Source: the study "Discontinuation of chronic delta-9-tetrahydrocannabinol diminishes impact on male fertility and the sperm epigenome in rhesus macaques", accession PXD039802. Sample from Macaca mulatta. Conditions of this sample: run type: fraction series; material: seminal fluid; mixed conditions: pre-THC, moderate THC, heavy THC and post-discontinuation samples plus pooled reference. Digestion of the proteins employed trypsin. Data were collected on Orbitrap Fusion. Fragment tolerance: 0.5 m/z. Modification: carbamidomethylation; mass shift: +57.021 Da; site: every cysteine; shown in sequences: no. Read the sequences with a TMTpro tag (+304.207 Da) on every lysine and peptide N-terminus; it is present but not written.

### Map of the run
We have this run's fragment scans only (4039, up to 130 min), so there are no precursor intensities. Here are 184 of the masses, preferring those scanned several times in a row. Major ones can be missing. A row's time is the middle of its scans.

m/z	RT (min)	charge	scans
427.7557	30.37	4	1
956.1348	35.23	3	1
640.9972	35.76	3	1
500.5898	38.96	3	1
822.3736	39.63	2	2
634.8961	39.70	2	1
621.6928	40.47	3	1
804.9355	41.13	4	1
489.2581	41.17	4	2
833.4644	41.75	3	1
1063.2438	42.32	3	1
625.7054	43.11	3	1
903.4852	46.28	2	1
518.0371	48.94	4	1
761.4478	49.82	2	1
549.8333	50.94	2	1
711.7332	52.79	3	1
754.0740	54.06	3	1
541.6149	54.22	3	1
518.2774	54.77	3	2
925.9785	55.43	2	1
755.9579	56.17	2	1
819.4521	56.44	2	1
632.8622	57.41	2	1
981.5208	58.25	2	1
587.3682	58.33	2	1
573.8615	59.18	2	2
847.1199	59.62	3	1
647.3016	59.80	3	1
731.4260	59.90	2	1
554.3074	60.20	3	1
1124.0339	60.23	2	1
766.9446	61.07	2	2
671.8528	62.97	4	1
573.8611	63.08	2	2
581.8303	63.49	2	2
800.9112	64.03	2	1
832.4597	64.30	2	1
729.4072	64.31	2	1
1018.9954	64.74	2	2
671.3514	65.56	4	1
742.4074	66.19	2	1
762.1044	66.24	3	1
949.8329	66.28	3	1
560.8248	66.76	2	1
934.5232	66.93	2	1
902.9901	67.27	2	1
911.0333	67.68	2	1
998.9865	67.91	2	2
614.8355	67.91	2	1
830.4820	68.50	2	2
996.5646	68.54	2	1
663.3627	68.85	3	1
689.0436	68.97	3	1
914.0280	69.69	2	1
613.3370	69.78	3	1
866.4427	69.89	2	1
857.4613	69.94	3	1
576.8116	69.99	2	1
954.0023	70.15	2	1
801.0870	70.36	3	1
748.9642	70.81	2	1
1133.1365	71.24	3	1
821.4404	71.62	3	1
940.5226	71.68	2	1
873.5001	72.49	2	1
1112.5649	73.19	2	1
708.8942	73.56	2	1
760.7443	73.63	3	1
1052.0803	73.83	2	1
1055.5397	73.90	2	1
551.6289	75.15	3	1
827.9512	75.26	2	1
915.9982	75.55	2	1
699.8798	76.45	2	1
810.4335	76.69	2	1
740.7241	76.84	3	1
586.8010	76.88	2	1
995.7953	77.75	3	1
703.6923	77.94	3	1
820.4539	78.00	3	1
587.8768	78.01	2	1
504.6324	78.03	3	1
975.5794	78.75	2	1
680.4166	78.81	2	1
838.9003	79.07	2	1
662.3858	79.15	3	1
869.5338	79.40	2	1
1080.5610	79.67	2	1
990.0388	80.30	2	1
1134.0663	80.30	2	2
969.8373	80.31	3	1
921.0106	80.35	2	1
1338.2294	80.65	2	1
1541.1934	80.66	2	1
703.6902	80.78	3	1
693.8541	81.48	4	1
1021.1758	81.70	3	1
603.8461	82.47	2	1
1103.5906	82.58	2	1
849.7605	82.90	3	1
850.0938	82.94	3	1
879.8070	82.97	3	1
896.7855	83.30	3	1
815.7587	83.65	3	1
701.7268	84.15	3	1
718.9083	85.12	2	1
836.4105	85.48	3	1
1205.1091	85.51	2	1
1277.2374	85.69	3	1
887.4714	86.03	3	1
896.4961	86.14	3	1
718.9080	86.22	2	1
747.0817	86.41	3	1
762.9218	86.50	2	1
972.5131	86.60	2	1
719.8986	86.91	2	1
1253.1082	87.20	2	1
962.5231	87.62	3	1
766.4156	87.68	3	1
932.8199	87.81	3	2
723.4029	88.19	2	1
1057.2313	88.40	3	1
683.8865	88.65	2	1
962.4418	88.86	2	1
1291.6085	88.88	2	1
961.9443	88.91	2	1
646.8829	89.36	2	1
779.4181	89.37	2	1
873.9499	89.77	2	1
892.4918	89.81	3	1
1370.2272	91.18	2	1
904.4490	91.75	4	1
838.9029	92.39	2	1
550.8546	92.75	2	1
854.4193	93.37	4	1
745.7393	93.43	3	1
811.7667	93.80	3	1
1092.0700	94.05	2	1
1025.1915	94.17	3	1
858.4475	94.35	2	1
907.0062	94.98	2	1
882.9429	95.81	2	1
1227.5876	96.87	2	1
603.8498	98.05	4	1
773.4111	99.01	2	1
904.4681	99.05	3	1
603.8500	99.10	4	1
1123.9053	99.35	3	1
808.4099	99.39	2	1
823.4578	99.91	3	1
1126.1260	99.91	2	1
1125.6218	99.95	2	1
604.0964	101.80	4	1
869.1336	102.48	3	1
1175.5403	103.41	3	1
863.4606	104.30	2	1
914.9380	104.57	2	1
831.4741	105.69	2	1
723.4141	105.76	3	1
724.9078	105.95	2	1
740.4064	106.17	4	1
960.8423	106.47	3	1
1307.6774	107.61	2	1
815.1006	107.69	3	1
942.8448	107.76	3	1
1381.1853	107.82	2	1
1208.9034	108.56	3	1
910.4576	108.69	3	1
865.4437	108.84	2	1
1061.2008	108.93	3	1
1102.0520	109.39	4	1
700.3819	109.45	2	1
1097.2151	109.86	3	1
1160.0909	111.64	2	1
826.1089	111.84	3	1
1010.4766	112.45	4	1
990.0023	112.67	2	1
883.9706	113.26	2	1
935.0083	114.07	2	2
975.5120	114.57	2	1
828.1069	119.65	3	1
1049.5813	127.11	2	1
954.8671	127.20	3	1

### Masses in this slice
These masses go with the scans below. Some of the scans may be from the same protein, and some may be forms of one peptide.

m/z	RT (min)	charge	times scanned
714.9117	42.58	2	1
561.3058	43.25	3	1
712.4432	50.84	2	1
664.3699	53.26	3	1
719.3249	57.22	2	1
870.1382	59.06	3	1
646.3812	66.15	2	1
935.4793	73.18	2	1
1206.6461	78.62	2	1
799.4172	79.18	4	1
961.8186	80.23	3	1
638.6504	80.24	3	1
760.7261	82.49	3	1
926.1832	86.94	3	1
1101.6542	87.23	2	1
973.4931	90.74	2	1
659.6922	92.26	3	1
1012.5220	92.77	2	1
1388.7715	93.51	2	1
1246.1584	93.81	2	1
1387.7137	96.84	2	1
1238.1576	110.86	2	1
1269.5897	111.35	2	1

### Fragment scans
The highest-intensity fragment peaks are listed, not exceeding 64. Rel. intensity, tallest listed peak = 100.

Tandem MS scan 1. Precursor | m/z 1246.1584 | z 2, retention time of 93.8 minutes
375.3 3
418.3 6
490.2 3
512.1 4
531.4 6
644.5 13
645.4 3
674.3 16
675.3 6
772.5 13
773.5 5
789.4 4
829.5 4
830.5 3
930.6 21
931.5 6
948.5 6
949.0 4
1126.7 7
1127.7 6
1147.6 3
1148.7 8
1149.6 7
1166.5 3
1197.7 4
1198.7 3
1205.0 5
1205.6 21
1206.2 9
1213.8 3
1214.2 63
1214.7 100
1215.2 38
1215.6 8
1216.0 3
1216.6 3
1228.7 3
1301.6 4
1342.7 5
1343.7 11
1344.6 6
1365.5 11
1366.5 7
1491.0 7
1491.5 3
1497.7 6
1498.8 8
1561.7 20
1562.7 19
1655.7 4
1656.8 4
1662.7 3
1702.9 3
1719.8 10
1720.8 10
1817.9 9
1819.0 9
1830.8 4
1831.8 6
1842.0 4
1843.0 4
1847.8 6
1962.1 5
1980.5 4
Putative peptide: ILLQGTPVAQM(ox)TEDAIDAER
Confidence in the match: 99%
Protein: Complement C3 (C3, H9EXI6)
Assignments: 930.6 b6; 1561.7 y14; 1562.7 y14 isotope; 674.3 y6; 644.5 b3; 772.5 b4; 1365.5 y12; 1720.8 y16 isotope; 1719.8 y16; 1819.0 b14 isotope; 1817.9 b14; 1126.7 b8; 1366.5 y12 isotope; 418.3 b1; 931.5 b6 isotope; 675.3 y6 isotope; 1127.7 b8 isotope; 531.4 b2; 1847.8 y17; 773.5 b4 isotope; 829.5 b5; 789.4 y7; 1197.7 b9; 1830.8 y17-NH3; 1662.7 y15; 1702.9 b13; 1198.7 b9 isotope; 1166.5 y10; 490.2 y4; 645.4 b3 isotope; 375.3 y3

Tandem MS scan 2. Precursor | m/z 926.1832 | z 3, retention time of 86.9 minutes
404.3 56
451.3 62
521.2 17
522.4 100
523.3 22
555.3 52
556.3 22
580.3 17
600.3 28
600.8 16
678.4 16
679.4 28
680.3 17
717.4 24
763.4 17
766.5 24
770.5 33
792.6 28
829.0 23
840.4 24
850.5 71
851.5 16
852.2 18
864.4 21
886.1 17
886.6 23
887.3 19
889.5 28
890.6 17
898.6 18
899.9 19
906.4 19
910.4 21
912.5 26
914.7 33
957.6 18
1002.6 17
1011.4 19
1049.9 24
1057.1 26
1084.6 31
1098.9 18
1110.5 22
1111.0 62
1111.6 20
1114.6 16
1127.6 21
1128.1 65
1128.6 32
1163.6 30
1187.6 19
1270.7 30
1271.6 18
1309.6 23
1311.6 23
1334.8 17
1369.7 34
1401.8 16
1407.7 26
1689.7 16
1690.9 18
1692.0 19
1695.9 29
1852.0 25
Putative peptide: VPVAVQGEDAVQSLTQGDGVAK
Confidence in the match: 99%
Protein: Complement C3 (C3, H9EXI6)
Assignments: 522.4 y2; 850.5 y6; 1128.1 b20++; 451.3 y1; 404.3 b1; 1369.7 b11; 770.5 b5; 1084.6 b8; 1270.7 b10; 1163.6 b21++; 600.3 b3; 1407.7 y11; 1049.9 b18++; 840.4 b14-H2O++; 523.3 y2 isotope; 899.9 b15++; 1271.6 b10 isotope; 898.6 b6; 678.4 y4; 851.5 y6 isotope

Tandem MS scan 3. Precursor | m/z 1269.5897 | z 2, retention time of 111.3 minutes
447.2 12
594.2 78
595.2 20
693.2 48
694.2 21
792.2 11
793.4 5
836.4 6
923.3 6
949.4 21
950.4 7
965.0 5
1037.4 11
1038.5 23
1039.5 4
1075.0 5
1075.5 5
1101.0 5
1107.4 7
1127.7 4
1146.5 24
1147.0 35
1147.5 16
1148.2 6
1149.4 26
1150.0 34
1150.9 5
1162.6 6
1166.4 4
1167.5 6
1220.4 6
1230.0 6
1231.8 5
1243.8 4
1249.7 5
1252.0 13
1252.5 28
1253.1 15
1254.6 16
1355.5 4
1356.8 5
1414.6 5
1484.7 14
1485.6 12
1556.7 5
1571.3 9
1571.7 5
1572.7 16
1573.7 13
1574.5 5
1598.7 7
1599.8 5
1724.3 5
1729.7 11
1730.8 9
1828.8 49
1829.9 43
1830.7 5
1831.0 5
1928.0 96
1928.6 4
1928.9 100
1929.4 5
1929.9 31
Putative peptide: QCQDLGTFTEN(deam)M(ox)VVFGCPN
Confidence in the match: 90%
Protein: Complement C3 (C3, H9EXI6)
Assignments: 594.2 y5; 1828.8 b13-NH3; 693.2 y6; 1829.9 b13-NH3 isotope; 949.4 b5; 694.2 y6 isotope; 595.2 y5 isotope; 1254.6 b8; 1484.7 b10; 447.2 y4; 1485.6 b10 isotope; 1037.4 y9-NH3; 1729.7 b12-NH3; 792.2 y7; 1730.8 b12-NH3 isotope; 1107.4 b7; 950.4 b5 isotope; 836.4 b4; 793.4 y7 isotope; 1414.6 y12-NH3; 1166.4 y10-NH3; 1355.5 b9

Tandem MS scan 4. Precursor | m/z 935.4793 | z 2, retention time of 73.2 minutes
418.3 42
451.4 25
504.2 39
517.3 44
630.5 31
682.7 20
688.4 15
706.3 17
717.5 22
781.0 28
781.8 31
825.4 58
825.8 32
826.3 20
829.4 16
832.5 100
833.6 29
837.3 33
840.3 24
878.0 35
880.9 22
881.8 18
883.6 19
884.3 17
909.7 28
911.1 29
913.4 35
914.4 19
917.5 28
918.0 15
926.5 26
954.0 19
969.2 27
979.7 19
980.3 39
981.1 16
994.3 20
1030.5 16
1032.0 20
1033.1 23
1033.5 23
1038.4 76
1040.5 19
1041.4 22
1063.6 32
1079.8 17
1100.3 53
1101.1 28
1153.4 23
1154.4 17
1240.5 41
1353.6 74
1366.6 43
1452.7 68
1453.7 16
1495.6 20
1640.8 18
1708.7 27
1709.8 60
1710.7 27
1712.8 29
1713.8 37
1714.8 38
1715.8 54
Putative peptide: LVLSDCATSDESLR
Confidence in the match: 99%
Protein: BPI fold-containing family B member 1 (BPIFB1, A0A5F8A3R2)
Assignments: 832.5 b5; 1038.4 y9; 1353.6 y12; 1452.7 y13; 517.3 b2; 1366.6 b10; 418.3 b1; 1240.5 y11; 504.2 y4; 1063.6 b7; 630.5 b3; 833.6 b5 isotope; 926.5 precursor-H2O++; 1153.4 y10; 717.5 b4; 1495.6 b11; 706.3 y6; 1154.4 y10 isotope; 1453.7 y13 isotope; 688.4 y6-H2O

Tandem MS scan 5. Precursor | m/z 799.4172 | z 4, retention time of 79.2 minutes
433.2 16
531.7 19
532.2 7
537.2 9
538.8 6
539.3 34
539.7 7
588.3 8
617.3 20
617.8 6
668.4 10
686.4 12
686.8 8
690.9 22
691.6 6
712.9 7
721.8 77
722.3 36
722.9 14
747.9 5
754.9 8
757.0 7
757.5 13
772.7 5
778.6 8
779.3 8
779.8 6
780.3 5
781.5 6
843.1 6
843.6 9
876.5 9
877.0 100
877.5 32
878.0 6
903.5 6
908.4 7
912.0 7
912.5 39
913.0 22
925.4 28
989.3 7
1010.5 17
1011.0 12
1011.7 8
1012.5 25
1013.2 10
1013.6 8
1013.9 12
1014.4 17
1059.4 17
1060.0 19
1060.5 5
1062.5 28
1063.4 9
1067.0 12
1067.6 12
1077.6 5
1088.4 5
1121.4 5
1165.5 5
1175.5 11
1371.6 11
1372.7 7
Putative peptide: QKPDGVFQEDAPVIHQEMTGGFR
Confidence in the match: 99%
Protein: Complement C3 (C3, H9EXI6)
Assignments: 877.0 b10++; 721.8 y13++; 912.5 b11++; 539.3 b4++; 925.4 y8; 1062.5 y9; 690.9 b7++; 617.3 b6++; 531.7 y9++; 1060.0 y19++; 1010.5 b13++; 433.2 b1; 757.5 b15+++; 686.4 y12++; 1067.6 b14++; 1175.5 y10; 1371.6 y12; 668.4 y6; 537.2 y5; 1063.4 y9 isotope; 779.3 y14++ or y7-H2O; 754.9 b8++; 588.3 y10++; 712.9 y13-H2O++; 1372.7 y12 isotope; 903.5 b11-H2O++; 1077.6 b4; 1165.5 y21++

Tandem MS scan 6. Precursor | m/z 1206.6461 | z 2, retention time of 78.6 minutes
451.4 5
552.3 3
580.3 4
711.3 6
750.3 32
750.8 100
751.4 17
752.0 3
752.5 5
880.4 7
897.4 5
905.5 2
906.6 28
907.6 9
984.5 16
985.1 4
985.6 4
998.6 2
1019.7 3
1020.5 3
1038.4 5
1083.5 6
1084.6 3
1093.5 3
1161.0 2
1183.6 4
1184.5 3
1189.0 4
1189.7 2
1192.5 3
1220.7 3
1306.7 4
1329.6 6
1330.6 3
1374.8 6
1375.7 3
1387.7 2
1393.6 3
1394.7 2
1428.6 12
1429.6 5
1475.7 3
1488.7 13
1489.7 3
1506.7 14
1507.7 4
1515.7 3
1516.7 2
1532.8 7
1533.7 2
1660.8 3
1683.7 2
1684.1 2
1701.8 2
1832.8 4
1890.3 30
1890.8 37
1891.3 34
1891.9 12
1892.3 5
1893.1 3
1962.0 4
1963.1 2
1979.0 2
Putative peptide: EICEEQVNSLPGSITK
Confidence in the match: 90%
Protein: Complement C3 (C3, H9EXI6)
Assignments: 906.6 y6; 1506.7 b10; 1488.7 b10-H2O; 907.6 y6 isotope; 451.4 y1; 1306.7 b8; 1507.7 b10 isotope; 1192.5 b7; 1660.8 b12; 1393.6 b9; 552.3 y2; 1093.5 b6; 1019.7 y7; 1220.7 y9; 1979.0 y15; 1394.7 b9 isotope

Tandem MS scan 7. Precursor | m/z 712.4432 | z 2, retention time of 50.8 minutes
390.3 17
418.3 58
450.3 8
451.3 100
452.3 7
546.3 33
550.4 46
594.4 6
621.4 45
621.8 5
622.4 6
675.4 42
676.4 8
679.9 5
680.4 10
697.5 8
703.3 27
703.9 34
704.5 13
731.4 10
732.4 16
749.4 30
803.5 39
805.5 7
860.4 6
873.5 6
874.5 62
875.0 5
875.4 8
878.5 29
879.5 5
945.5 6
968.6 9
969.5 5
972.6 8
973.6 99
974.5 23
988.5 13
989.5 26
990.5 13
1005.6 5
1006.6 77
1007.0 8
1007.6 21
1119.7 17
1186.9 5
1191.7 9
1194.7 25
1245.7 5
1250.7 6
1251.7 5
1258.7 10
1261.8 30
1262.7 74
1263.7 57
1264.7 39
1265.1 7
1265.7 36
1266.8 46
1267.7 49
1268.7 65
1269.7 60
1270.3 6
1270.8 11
Putative peptide: IQEQAVK
Confidence in the match: 99%
Protein: Aldo-keto reductase family 1 member B10 (LOC106996453, A0A1D5Q9E4)
Assignments: 451.3 y1; 973.6 b6; 1006.6 y6; 874.5 b5; 418.3 b1; 550.4 y2; 621.4 y3; 675.4 b3; 803.5 b4; 703.9 precursor-H2O++; 546.3 b2; 749.4 y4; 878.5 y5; 989.5 y6-NH3; 974.5 b6 isotope; 390.3 a1; 732.4 y4-NH3; 988.5 y6-H2O; 990.5 y6-NH3 isotope; 731.4 y4-H2O; 676.4 b3 isotope; 452.3 y1 isotope; 860.4 y5-H2O; 945.5 a6; 879.5 y5 isotope

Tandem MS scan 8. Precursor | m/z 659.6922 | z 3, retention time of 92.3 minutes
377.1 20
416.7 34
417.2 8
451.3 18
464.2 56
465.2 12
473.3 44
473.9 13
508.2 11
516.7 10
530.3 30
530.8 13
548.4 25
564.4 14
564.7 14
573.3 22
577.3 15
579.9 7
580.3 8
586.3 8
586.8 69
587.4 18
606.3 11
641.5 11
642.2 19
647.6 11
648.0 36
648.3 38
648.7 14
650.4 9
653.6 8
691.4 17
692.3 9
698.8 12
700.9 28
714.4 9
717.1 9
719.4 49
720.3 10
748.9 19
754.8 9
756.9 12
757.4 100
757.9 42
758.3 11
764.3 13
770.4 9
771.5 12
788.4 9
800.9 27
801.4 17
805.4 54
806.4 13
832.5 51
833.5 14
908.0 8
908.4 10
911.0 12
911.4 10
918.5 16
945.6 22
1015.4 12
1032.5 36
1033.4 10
Putative peptide: GDELILNLNNISSDR
Confidence in the match: 99%
Protein: BPI fold-containing family B member 1 (BPIFB1, A0A5F8A3R2)
Assignments: 757.4 b11++; 586.8 b8++; 464.2 y4; 805.4 y7; 832.5 b5; 719.4 b4; 1032.5 y9; 530.3 b7++; 700.9 b10++; 800.9 b12++; 945.6 b6; 573.3 y10++; 377.1 y3; 691.4 y6; 918.5 y8; 577.3 y5; 833.5 b5 isotope; 806.4 y7 isotope; 465.2 y4 isotope; 606.3 b3; 1033.4 y9 isotope; 720.3 b4 isotope; 516.7 y9++; 692.3 y6 isotope

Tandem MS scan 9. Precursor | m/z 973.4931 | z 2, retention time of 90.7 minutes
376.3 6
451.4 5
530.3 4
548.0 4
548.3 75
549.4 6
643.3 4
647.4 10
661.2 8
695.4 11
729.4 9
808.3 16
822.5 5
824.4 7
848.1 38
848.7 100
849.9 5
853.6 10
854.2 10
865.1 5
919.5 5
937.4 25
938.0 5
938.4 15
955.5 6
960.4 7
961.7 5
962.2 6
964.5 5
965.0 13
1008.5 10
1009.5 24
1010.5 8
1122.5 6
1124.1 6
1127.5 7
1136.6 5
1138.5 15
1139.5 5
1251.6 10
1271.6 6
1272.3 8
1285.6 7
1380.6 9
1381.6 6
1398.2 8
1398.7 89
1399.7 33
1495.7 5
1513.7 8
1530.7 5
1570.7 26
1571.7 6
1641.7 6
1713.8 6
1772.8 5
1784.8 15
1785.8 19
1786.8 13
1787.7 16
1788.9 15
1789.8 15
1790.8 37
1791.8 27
Putative peptide: AGDFLEANYMNLQR
Confidence in the match: 99%
Protein: Complement C3 (C3, H9EXI6)
Assignments: 1398.7 y11; 548.3 b3; 1399.7 y11 isotope; 1570.7 y13; 937.4 b6; 1009.5 y8; 808.3 b5; 1138.5 y9; 938.4 y7; 695.4 b4; 1251.6 y10; 1008.5 b7; 1380.6 y11-H2O; 1010.5 y8 isotope; 661.2 y5; 824.4 y6; 1285.6 b9; 1122.5 b8; 1571.7 y13 isotope; 376.3 b1; 549.4 b3 isotope; 1139.5 y9 isotope; 1530.7 b11; 919.5 b6-H2O; 964.5 precursor-H2O++; 1495.7 y12-H2O; 643.3 y5-H2O

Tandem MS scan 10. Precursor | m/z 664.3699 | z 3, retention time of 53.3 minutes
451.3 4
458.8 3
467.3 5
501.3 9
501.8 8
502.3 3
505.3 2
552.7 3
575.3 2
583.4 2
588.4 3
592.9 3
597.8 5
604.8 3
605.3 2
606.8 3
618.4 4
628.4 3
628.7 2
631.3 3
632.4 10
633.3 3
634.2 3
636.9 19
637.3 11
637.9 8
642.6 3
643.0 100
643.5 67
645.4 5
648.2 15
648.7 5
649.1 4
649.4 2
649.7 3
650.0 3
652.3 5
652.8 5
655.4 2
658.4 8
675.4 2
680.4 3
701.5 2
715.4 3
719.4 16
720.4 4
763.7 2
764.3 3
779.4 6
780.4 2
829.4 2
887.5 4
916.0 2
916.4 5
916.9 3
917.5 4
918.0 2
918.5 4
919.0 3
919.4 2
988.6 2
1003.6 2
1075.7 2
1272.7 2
Putative peptide: TVLTPATSHM(ox)GSVTIR
Confidence in the match: 99%
Protein: Complement C3 (C3, H9EXI6)
Assignments: 636.9 y12++; 719.4 b4; 632.4 y6; 779.4 y7; 916.4 y8; 720.4 b4 isotope; 618.4 b3; 887.5 b6; 633.3 y6 isotope; 680.4 b10++; 606.8 b9++; 552.7 y10++; 588.4 y11++; 1003.6 y9; 780.4 y7 isotope; 1272.7 y12; 1075.7 b8; 505.3 b2; 988.6 b7; 575.3 y5

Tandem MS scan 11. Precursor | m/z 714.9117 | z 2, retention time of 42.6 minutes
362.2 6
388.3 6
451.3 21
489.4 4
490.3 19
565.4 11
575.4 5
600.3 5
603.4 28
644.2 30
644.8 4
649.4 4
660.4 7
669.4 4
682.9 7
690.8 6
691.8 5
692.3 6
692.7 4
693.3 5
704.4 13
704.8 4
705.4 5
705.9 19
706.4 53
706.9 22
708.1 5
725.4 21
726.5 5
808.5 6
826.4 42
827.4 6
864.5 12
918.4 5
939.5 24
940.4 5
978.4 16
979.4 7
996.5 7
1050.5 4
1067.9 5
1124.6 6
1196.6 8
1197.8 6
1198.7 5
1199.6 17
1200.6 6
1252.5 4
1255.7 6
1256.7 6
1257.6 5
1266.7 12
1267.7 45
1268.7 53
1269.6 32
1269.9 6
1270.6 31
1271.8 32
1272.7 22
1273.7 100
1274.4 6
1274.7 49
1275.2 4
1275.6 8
Putative peptide: GQLTCNK
Confidence in the match: 99%
Protein: Complement C3 (C3, H9EXI6)
Assignments: 826.4 y4; 603.4 b3; 939.5 y5; 451.3 y1; 725.4 y3; 705.9 precursor-H2O++; 490.3 b2; 978.4 b6; 704.4 b4; 864.5 b5; 565.4 y2; 979.4 b6 isotope; 362.2 b1; 808.5 y4-H2O; 827.4 y4 isotope; 940.4 y5 isotope; 575.4 a3; 726.5 y3 isotope; 1050.5 y6-NH3

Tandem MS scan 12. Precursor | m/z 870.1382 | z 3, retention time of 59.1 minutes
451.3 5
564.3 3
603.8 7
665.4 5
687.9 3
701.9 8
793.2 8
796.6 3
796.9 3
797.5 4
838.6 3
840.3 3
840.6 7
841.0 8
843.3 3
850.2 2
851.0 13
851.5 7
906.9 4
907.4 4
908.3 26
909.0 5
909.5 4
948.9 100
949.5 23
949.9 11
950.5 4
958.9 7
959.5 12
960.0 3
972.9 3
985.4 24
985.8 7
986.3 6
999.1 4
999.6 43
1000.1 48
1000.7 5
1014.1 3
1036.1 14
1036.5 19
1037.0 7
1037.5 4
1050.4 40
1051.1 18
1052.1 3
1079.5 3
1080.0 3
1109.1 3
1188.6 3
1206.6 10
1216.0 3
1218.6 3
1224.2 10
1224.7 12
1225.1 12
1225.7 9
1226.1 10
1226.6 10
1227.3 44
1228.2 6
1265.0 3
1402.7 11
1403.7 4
Putative peptide: SGQSEDRQPLPGQQMTLK
Confidence in the match: 90%
Protein: Complement C3 (C3, H9EXI6)
Assignments: 908.3 b6; 1036.5 a7; 851.0 y12++; 1402.7 b10; 1206.6 y8; 793.2 b5; 701.9 b10++; 603.8 y8++; 451.3 y1; 665.4 y3; 906.9 b14++; 1403.7 b10 isotope; 796.6 y4; 1079.5 b17++; 1188.6 y8-H2O; 1109.1 y17++; 564.3 y2

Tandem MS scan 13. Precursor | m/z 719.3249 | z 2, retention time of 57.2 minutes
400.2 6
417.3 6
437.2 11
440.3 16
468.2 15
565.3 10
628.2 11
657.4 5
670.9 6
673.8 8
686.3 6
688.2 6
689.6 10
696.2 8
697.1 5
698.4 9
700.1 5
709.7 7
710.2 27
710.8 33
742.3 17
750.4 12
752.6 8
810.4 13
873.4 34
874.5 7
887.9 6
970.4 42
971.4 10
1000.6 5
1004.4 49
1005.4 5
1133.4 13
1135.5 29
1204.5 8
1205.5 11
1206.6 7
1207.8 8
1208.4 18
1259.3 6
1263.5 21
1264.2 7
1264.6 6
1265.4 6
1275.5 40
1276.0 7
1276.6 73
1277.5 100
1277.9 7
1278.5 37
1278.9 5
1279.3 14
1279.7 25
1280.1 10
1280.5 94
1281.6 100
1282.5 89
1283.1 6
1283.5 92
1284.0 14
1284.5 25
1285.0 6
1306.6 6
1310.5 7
Putative peptide: YCNMMMQR
Confidence in the match: 99%
Protein: Ribonuclease 4 (RAB1, W0UVA6)
Assignments: 1004.4 b5; 970.4 y7; 873.4 b4; 1135.5 b6; 710.2 precursor-H2O++; 1263.5 b7; 742.3 b3; 440.3 a1; 468.2 b1; 810.4 y6; 628.2 b2; 565.3 y4; 971.4 y7 isotope; 696.2 y5; 874.5 b4 isotope; 1005.4 b5 isotope

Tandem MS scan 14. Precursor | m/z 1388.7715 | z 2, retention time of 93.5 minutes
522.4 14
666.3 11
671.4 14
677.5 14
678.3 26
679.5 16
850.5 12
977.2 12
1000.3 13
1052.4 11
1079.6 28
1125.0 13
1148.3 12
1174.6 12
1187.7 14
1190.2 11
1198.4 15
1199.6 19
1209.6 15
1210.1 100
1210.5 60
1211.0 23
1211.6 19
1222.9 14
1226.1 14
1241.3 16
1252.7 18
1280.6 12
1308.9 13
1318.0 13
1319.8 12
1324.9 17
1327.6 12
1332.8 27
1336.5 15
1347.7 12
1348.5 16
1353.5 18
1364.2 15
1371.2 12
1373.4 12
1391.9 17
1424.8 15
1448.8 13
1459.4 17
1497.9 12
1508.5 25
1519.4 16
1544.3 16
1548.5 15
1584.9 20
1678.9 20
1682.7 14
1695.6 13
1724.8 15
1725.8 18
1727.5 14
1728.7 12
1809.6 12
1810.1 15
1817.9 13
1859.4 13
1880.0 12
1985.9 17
The same neutral mass as scan 2, at another charge, but 7 min later. The peaks in common include that scan's y2, y4 and y6.
Putative peptide: VPVAVQGEDAVQSLTQGDGVAK
Confidence in the match: 90%
Protein: Complement C3 (C3, H9EXI6)
Assignments: 1079.6 y8; 678.3 y4; 1584.9 b13; 1199.6 b9; 1252.7 b10-H2O; 522.4 y2; 671.4 b4; 850.5 y6; 1174.6 y9-H2O; 1497.9 b12

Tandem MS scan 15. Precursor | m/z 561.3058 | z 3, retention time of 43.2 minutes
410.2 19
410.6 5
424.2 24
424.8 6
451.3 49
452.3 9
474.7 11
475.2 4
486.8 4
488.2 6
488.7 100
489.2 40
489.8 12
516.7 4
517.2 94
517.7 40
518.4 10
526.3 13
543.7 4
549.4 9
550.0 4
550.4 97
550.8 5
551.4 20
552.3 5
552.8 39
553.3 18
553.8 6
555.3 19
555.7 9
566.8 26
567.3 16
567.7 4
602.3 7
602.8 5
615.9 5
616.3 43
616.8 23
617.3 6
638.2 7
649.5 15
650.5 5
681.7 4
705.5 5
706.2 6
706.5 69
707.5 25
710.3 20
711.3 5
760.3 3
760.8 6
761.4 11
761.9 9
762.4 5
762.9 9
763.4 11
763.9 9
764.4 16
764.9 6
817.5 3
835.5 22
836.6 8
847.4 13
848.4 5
Putative peptide: MNCHEGVVK
Confidence in the match: 99%
Protein: Ribonuclease 4 (RAB1, W0UVA6)
Assignments: 488.7 b5++; 550.4 y2; 517.2 b6++; 706.5 y4; 451.3 y1; 616.3 b8++; 566.8 b7++ or y7++; 707.5 y4 isotope; 424.2 b4++; 835.5 y5; 710.3 b3; 555.3 precursor-H2O+++; 649.5 y3; 847.4 b4; 452.3 y1 isotope; 836.6 y5 isotope; 650.5 y3 isotope; 711.3 b3 isotope; 848.4 b4 isotope; 486.8 y6++

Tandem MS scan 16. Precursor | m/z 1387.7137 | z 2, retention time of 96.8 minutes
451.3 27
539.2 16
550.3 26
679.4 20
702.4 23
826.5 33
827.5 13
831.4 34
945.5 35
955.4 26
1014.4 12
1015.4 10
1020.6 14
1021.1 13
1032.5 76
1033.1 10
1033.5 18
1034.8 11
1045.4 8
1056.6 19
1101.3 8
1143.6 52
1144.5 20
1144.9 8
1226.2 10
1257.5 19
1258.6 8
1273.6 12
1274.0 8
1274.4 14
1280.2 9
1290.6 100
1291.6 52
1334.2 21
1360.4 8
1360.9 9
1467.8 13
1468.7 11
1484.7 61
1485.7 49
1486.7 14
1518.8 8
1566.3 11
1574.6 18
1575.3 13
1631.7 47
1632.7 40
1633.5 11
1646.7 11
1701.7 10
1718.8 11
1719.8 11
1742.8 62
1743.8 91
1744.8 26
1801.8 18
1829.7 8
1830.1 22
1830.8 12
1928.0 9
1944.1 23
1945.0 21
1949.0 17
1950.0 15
Putative peptide: AYYENSPQQVFSTEFEVK
Confidence in the match: 99%
Protein: Complement C3 (C3, H9EXI6)
Assignments: 1290.6 y8; 1032.5 b6; 1742.8 y12; 1484.7 b10; 1291.6 y8 isotope; 1143.6 y7; 1485.7 b10 isotope; 1631.7 b11; 1632.7 b11 isotope; 945.5 b5; 831.4 b4; 826.5 y4; 451.3 y1; 550.3 y2; 955.4 y5; 702.4 b3; 1944.1 y14; 1945.0 y14 isotope; 679.4 y3; 1144.5 y7 isotope; 1257.5 b8; 1056.6 y6; 1801.8 b13-H2O; 1949.0 b14; 539.2 b2; 1950.0 b14 isotope; 827.5 y4 isotope; 1273.6 y8-NH3; 1014.4 b6-H2O; 1718.8 b12; 1719.8 b12 isotope; 1701.7 b12-NH3; 1258.6 b8 isotope

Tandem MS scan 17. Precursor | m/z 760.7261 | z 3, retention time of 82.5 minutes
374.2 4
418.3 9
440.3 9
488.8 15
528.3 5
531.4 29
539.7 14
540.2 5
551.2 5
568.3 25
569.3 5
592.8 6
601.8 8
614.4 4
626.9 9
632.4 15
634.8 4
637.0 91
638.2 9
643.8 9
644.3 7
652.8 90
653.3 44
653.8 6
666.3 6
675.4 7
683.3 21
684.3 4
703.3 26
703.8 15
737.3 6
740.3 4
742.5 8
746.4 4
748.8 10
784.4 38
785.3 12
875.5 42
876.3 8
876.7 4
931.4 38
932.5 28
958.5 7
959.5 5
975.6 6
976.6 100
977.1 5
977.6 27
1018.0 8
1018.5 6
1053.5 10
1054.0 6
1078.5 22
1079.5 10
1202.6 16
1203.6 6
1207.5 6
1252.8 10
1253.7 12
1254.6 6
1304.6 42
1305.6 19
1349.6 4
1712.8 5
Putative peptide: ILTQDTPEFFTDQGHAR
Confidence in the match: 99%
Protein: BPI fold-containing family B member 1 (BPIFB1, A0A5F8A3R2)
Assignments: 976.6 b6; 652.8 y11++; 875.5 y15++ or b5; 1304.6 y11; 931.4 y8; 784.4 y7; 531.4 b2; 932.5 y8 isotope; 703.3 y12++; 568.3 y5; 1078.5 y9; 683.3 y6; 1305.6 y11 isotope; 1202.6 b8; 488.8 b6++; 632.4 b3; 539.7 y9++; 785.3 y7 isotope; 1053.5 b16++; 748.8 b10++; 1079.5 y9 isotope; 440.3 y4; 418.3 b1; 643.8 y11-H2O++; 742.5 b4-H2O; 601.8 b8++; 1018.0 b15++; 675.4 b9++; 958.5 b6-H2O; 592.8 b8-H2O++; 1203.6 b8 isotope; 1207.5 y10; 551.2 y5-NH3; 1712.8 b12; 569.3 y5 isotope; 684.3 y6 isotope; 614.4 b3-H2O; 1349.6 b9

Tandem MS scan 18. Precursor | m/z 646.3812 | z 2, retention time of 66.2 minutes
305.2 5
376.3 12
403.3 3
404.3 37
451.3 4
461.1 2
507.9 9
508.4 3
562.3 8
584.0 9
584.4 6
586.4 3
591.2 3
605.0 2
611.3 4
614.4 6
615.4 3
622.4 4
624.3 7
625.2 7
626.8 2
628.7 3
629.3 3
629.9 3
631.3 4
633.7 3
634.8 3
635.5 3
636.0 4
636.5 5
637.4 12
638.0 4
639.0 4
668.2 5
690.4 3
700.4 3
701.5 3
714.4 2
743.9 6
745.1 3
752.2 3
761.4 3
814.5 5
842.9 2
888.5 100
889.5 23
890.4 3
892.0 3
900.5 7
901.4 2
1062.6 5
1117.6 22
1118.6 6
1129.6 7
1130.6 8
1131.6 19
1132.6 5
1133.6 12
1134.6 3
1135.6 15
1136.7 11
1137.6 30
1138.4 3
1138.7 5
Putative peptide: VPISLSTDR
Confidence in the match: 80%
Protein: BPI fold-containing family B member 1 (BPIFB1, A0A5F8A3R2), if the peptide is right
Assignments: 888.5 y8; 404.3 b1; 889.5 y8 isotope; 1117.6 b8; 376.3 a1; 637.4 precursor-H2O++; 614.4 b3; 1118.6 b8 isotope; 814.5 b5; 586.4 a3; 615.4 b3 isotope; 591.2 y5

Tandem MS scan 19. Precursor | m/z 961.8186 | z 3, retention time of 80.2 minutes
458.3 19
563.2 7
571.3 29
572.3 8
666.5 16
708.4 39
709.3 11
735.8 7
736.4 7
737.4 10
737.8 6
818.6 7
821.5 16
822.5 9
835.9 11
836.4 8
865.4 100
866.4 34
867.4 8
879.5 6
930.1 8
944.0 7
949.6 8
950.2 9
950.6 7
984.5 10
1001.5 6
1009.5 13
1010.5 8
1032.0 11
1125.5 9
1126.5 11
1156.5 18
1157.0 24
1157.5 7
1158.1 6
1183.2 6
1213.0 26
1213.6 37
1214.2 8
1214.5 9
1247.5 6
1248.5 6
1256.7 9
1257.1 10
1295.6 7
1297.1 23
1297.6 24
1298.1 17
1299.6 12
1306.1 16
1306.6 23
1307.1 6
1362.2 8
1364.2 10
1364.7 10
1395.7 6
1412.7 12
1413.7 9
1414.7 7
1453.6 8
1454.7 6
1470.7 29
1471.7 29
Putative peptide: TMEAQPYSTVGNSNNYLHLSVPR picked at isotope +1
Confidence in the match: 40%
Other contenders: TMEAQPYSTVGN(deam)SNNYLHLSVPR - 30%; TMEAQPYSTVGNSNN(deam)YLHLSVPR - 5%
Protein: Complement C3 (C3, H9EXI6), if the peptide is right
Assignments (best match): 865.4 b5; 708.4 y6; 866.4 b5 isotope; 1470.7 y13; 1471.7 y13 isotope; 571.3 y5; 1213.0 b19++; 1157.0 b18++; 1297.1 b21-H2O++; 458.3 y4; 1306.1 b21++; 666.5 b3; 821.5 y7; 1009.5 y18++; 1299.6 y11; 1412.7 b10; 709.3 y6 isotope; 835.9 b13++ or y15++; 737.4 b4; 984.5 y8; 1125.5 b7; 950.2 b15++; 1256.7 b20++; 822.5 y7 isotope; 1453.6 y13-NH3; 572.3 y5 isotope; 563.2 b7++; 1295.6 b9-H2O; 879.5 y16++; 1454.7 y13-NH3 isotope; 1247.5 b20-H2O++

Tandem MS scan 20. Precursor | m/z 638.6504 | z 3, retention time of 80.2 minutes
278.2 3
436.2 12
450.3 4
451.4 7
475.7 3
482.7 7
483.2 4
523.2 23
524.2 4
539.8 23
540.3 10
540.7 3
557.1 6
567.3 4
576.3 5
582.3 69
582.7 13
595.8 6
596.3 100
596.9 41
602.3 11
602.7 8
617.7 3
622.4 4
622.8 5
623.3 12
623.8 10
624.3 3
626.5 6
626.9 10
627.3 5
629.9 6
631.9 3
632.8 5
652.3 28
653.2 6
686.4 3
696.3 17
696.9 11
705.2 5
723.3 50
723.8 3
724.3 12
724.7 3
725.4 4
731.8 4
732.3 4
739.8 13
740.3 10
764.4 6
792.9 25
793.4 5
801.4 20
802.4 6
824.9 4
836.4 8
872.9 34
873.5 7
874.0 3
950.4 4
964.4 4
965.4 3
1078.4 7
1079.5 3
Putative peptide: VYAYYNLAESCTR
Confidence in the match: 99%
Protein: Complement C3 (C3, H9EXI6)
Assignments: 596.3 b7++; 723.3 y6; 652.3 y5; 539.8 b6++; 523.2 y4; 801.4 b4; 696.3 b9++; 739.8 b10++; 436.2 y3; 623.3 b8-H2O++ or b8-NH3++; 836.4 y7; 1078.4 b6; 653.2 y5 isotope; 802.4 b4 isotope; 964.4 b5; 567.3 b2; 524.2 y4 isotope; 950.4 y8; 1079.5 b6 isotope; 965.4 b5 isotope; 475.7 y8++

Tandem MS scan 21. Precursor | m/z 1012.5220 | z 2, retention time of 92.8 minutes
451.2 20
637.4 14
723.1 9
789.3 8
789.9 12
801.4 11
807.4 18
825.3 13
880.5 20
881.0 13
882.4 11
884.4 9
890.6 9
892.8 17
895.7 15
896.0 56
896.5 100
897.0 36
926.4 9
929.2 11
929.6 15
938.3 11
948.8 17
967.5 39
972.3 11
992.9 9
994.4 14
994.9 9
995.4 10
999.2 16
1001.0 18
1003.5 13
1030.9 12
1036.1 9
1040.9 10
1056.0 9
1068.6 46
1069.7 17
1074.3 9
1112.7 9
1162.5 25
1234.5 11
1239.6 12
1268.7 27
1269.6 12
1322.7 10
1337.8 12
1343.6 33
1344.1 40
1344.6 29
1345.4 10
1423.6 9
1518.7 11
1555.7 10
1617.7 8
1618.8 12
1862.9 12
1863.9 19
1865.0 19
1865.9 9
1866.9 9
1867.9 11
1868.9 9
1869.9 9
Putative peptide: TVFTEEQVVNFYSR picked at isotope +1
Confidence in the match: 30%
Other contenders: TVFTEEQ(deam)VVNFYSR - 5%
A deamidated peptide is hard to tell from a heavier isotope of the unmodified one.
Protein: Thioredoxin domain-containing protein 3 (NME8, F6QHM5), if the peptide is right
Assignments (best match): 994.4 y8-H2O or b6-NH3; 1337.8 b9; 1518.7 y12; 882.4 b5; 884.4 y7; 1617.7 y13

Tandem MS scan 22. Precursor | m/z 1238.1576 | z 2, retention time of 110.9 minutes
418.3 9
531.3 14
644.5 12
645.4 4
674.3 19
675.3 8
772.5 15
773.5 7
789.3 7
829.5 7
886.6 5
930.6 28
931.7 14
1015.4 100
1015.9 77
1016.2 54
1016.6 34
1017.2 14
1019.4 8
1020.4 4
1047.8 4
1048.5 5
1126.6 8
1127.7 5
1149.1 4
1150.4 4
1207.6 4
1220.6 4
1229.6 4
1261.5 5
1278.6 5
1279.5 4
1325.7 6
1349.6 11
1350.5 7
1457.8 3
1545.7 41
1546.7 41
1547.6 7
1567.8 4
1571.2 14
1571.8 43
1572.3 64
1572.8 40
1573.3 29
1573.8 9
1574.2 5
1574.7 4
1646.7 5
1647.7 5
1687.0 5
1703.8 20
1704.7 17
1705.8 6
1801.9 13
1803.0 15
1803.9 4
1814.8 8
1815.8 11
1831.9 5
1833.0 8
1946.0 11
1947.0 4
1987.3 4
Relative to scan 1, the neutral mass is about 16.00 Da lighter. The peaks in common include scan 1's b2, b3, b4, b5, b6, b8, y6 and y7. Shifted by that mass: scan 1's b13 to 1687.0, b14 to 1801.9, y10 to 1150.4, y12 to 1349.6, y14 to 1545.7.
Putative peptide: ILLQGTPVAQMTEDAIDAER
Confidence in the match: 99%
Protein: Complement C3 (C3, H9EXI6)
Assignments: 1546.7 y14 isotope; 1545.7 y14; 930.6 b6; 1703.8 y16; 674.3 y6; 1704.7 y16 isotope; 1803.0 b14 isotope; 772.5 b4; 531.3 b2; 931.7 b6 isotope; 1801.9 b14; 644.5 b3; 1349.6 y12; 1815.8 y17-NH3 isotope; 418.3 b1; 1126.6 b8; 1019.4 y9; 1814.8 y17-NH3; 1350.5 y12 isotope; 789.3 y7; 829.5 b5; 1325.7 b10; 1127.7 b8 isotope; 1831.9 y17; 1261.5 y11-NH3; 1687.0 b13; 1278.6 y11; 1646.7 y15; 1647.7 y15 isotope; 1279.5 y11 isotope; 1150.4 y10; 645.4 b3 isotope; 1020.4 y9 isotope

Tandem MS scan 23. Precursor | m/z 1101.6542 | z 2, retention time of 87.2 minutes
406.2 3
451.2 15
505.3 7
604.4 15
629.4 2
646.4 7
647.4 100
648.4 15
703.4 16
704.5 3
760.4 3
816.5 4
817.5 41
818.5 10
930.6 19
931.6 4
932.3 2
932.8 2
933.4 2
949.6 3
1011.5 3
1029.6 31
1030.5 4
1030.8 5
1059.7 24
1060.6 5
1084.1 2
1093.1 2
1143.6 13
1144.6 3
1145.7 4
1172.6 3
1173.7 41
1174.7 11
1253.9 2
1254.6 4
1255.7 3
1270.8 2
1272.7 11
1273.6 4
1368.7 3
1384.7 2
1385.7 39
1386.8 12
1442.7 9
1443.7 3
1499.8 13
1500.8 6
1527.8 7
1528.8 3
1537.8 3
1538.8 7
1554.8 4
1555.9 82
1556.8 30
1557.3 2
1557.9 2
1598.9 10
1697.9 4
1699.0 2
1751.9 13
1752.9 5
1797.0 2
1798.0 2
Putative peptide: TVVVNIENPDGIPVK
Confidence in the match: 99%
Protein: Complement C3 (C3, H9EXI6)
Assignments: 647.4 y3; 1555.9 b12; 817.5 y5 or b5; 1173.7 b8; 1385.7 y10; 1029.6 y7; 1556.8 b12 isotope; 1059.7 b7; 930.6 b6; 703.4 b4; 648.4 y3 isotope; 451.2 y1; 604.4 b3; 1143.6 y8; 1499.8 y11; 1751.9 b14; 1386.8 y10 isotope; 1174.7 b8 isotope; 1272.7 y9; 1598.9 y12; 1442.7 b11; 1538.8 b12-NH3; 505.3 b2; 1527.8 a12; 1500.8 y11 isotope; 1060.6 b7 isotope; 1752.9 b14 isotope; 1030.5 y7 isotope; 1697.9 y13; 931.6 b6 isotope; 1145.7 a8; 1273.6 y9 isotope; 1254.6 y9-H2O; 1011.5 y7-H2O; 704.5 b4 isotope; 1144.6 y8 isotope; 1537.8 b12-H2O; 760.4 y4; 1443.7 b11 isotope; 406.2 b1; 1270.8 b9; 1797.0 y14; 1798.0 y14 isotope; 629.4 y3-H2O; 1699.0 y13 isotope

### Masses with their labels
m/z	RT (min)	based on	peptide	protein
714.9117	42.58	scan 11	GQLTCNK	Complement C3 (H9EXI6)
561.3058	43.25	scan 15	MNCHEGVVK	RAB1
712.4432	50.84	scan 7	IQEQAVK	Aldo-keto reductase family 1 member B10 (A0A1D5Q9E4)
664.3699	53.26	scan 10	TVLTPATSHM(ox)GSVTIR	Complement C3 (H9EXI6)
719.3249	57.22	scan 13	YCNMMMQR	RAB1
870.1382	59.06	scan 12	SGQSEDRQPLPGQQMTLK	Complement C3 (H9EXI6)
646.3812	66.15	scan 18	VPISLSTDR (uncertain)	BPIFB1, if the peptide is right
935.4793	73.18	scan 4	LVLSDCATSDESLR	BPIFB1
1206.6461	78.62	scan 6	EICEEQVNSLPGSITK	Complement C3 (H9EXI6)
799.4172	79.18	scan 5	QKPDGVFQEDAPVIHQEMTGGFR	Complement C3 (H9EXI6)
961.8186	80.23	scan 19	TMEAQPYSTVGNSNNYLHLSVPR picked at isotope +1 (only a guess)	Complement C3 (H9EXI6), if the peptide is right
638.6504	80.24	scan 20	VYAYYNLAESCTR	Complement C3 (H9EXI6)
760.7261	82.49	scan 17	ILTQDTPEFFTDQGHAR	BPIFB1
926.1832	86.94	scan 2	VPVAVQGEDAVQSLTQGDGVAK	Complement C3 (H9EXI6)
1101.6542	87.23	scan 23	TVVVNIENPDGIPVK	Complement C3 (H9EXI6)
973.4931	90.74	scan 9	AGDFLEANYMNLQR	Complement C3 (H9EXI6)
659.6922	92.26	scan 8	GDELILNLNNISSDR	BPIFB1
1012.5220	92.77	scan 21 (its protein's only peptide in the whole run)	TVFTEEQVVNFYSR picked at isotope +1 (only a guess)	NME8, if the peptide is right (rests on one peptide)
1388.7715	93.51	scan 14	VPVAVQGEDAVQSLTQGDGVAK	Complement C3 (H9EXI6)
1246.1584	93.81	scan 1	ILLQGTPVAQM(ox)TEDAIDAER	Complement C3 (H9EXI6)
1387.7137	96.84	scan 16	AYYENSPQQVFSTEFEVK	Complement C3 (H9EXI6)
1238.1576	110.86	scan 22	ILLQGTPVAQMTEDAIDAER	Complement C3 (H9EXI6)
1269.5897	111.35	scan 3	QCQDLGTFTEN(deam)M(ox)VVFGCPN	Complement C3 (H9EXI6)

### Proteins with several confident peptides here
- Scans 1, 2, 3, 5, 6, 9, 10, 11, 12, 14, 16, 20, 22 and 23: 12 peptides of Complement C3 (C3, H9EXI6). These scans cover residues 74-89, 162-176, 208-225, 387-408, 567-584, 980-999, 1112-1134, 1156-1185, 1354-1360, 1479-1491 and 1645-1663 of its 1663 residues. Scan 19 may belong here too.
- Scans 4, 8 and 17: 3 peptides of BPI fold-containing family B member 1 (BPIFB1, A0A5F8A3R2). These scans cover residues 200-213, 387-403 and 439-453 of its 531 residues. Scan 18 may belong here too.
- Scans 13 and 15: 2 peptides of Ribonuclease 4 (RAB1, W0UVA6). These scans cover residues 52-59 and 97-105 of its 147 residues.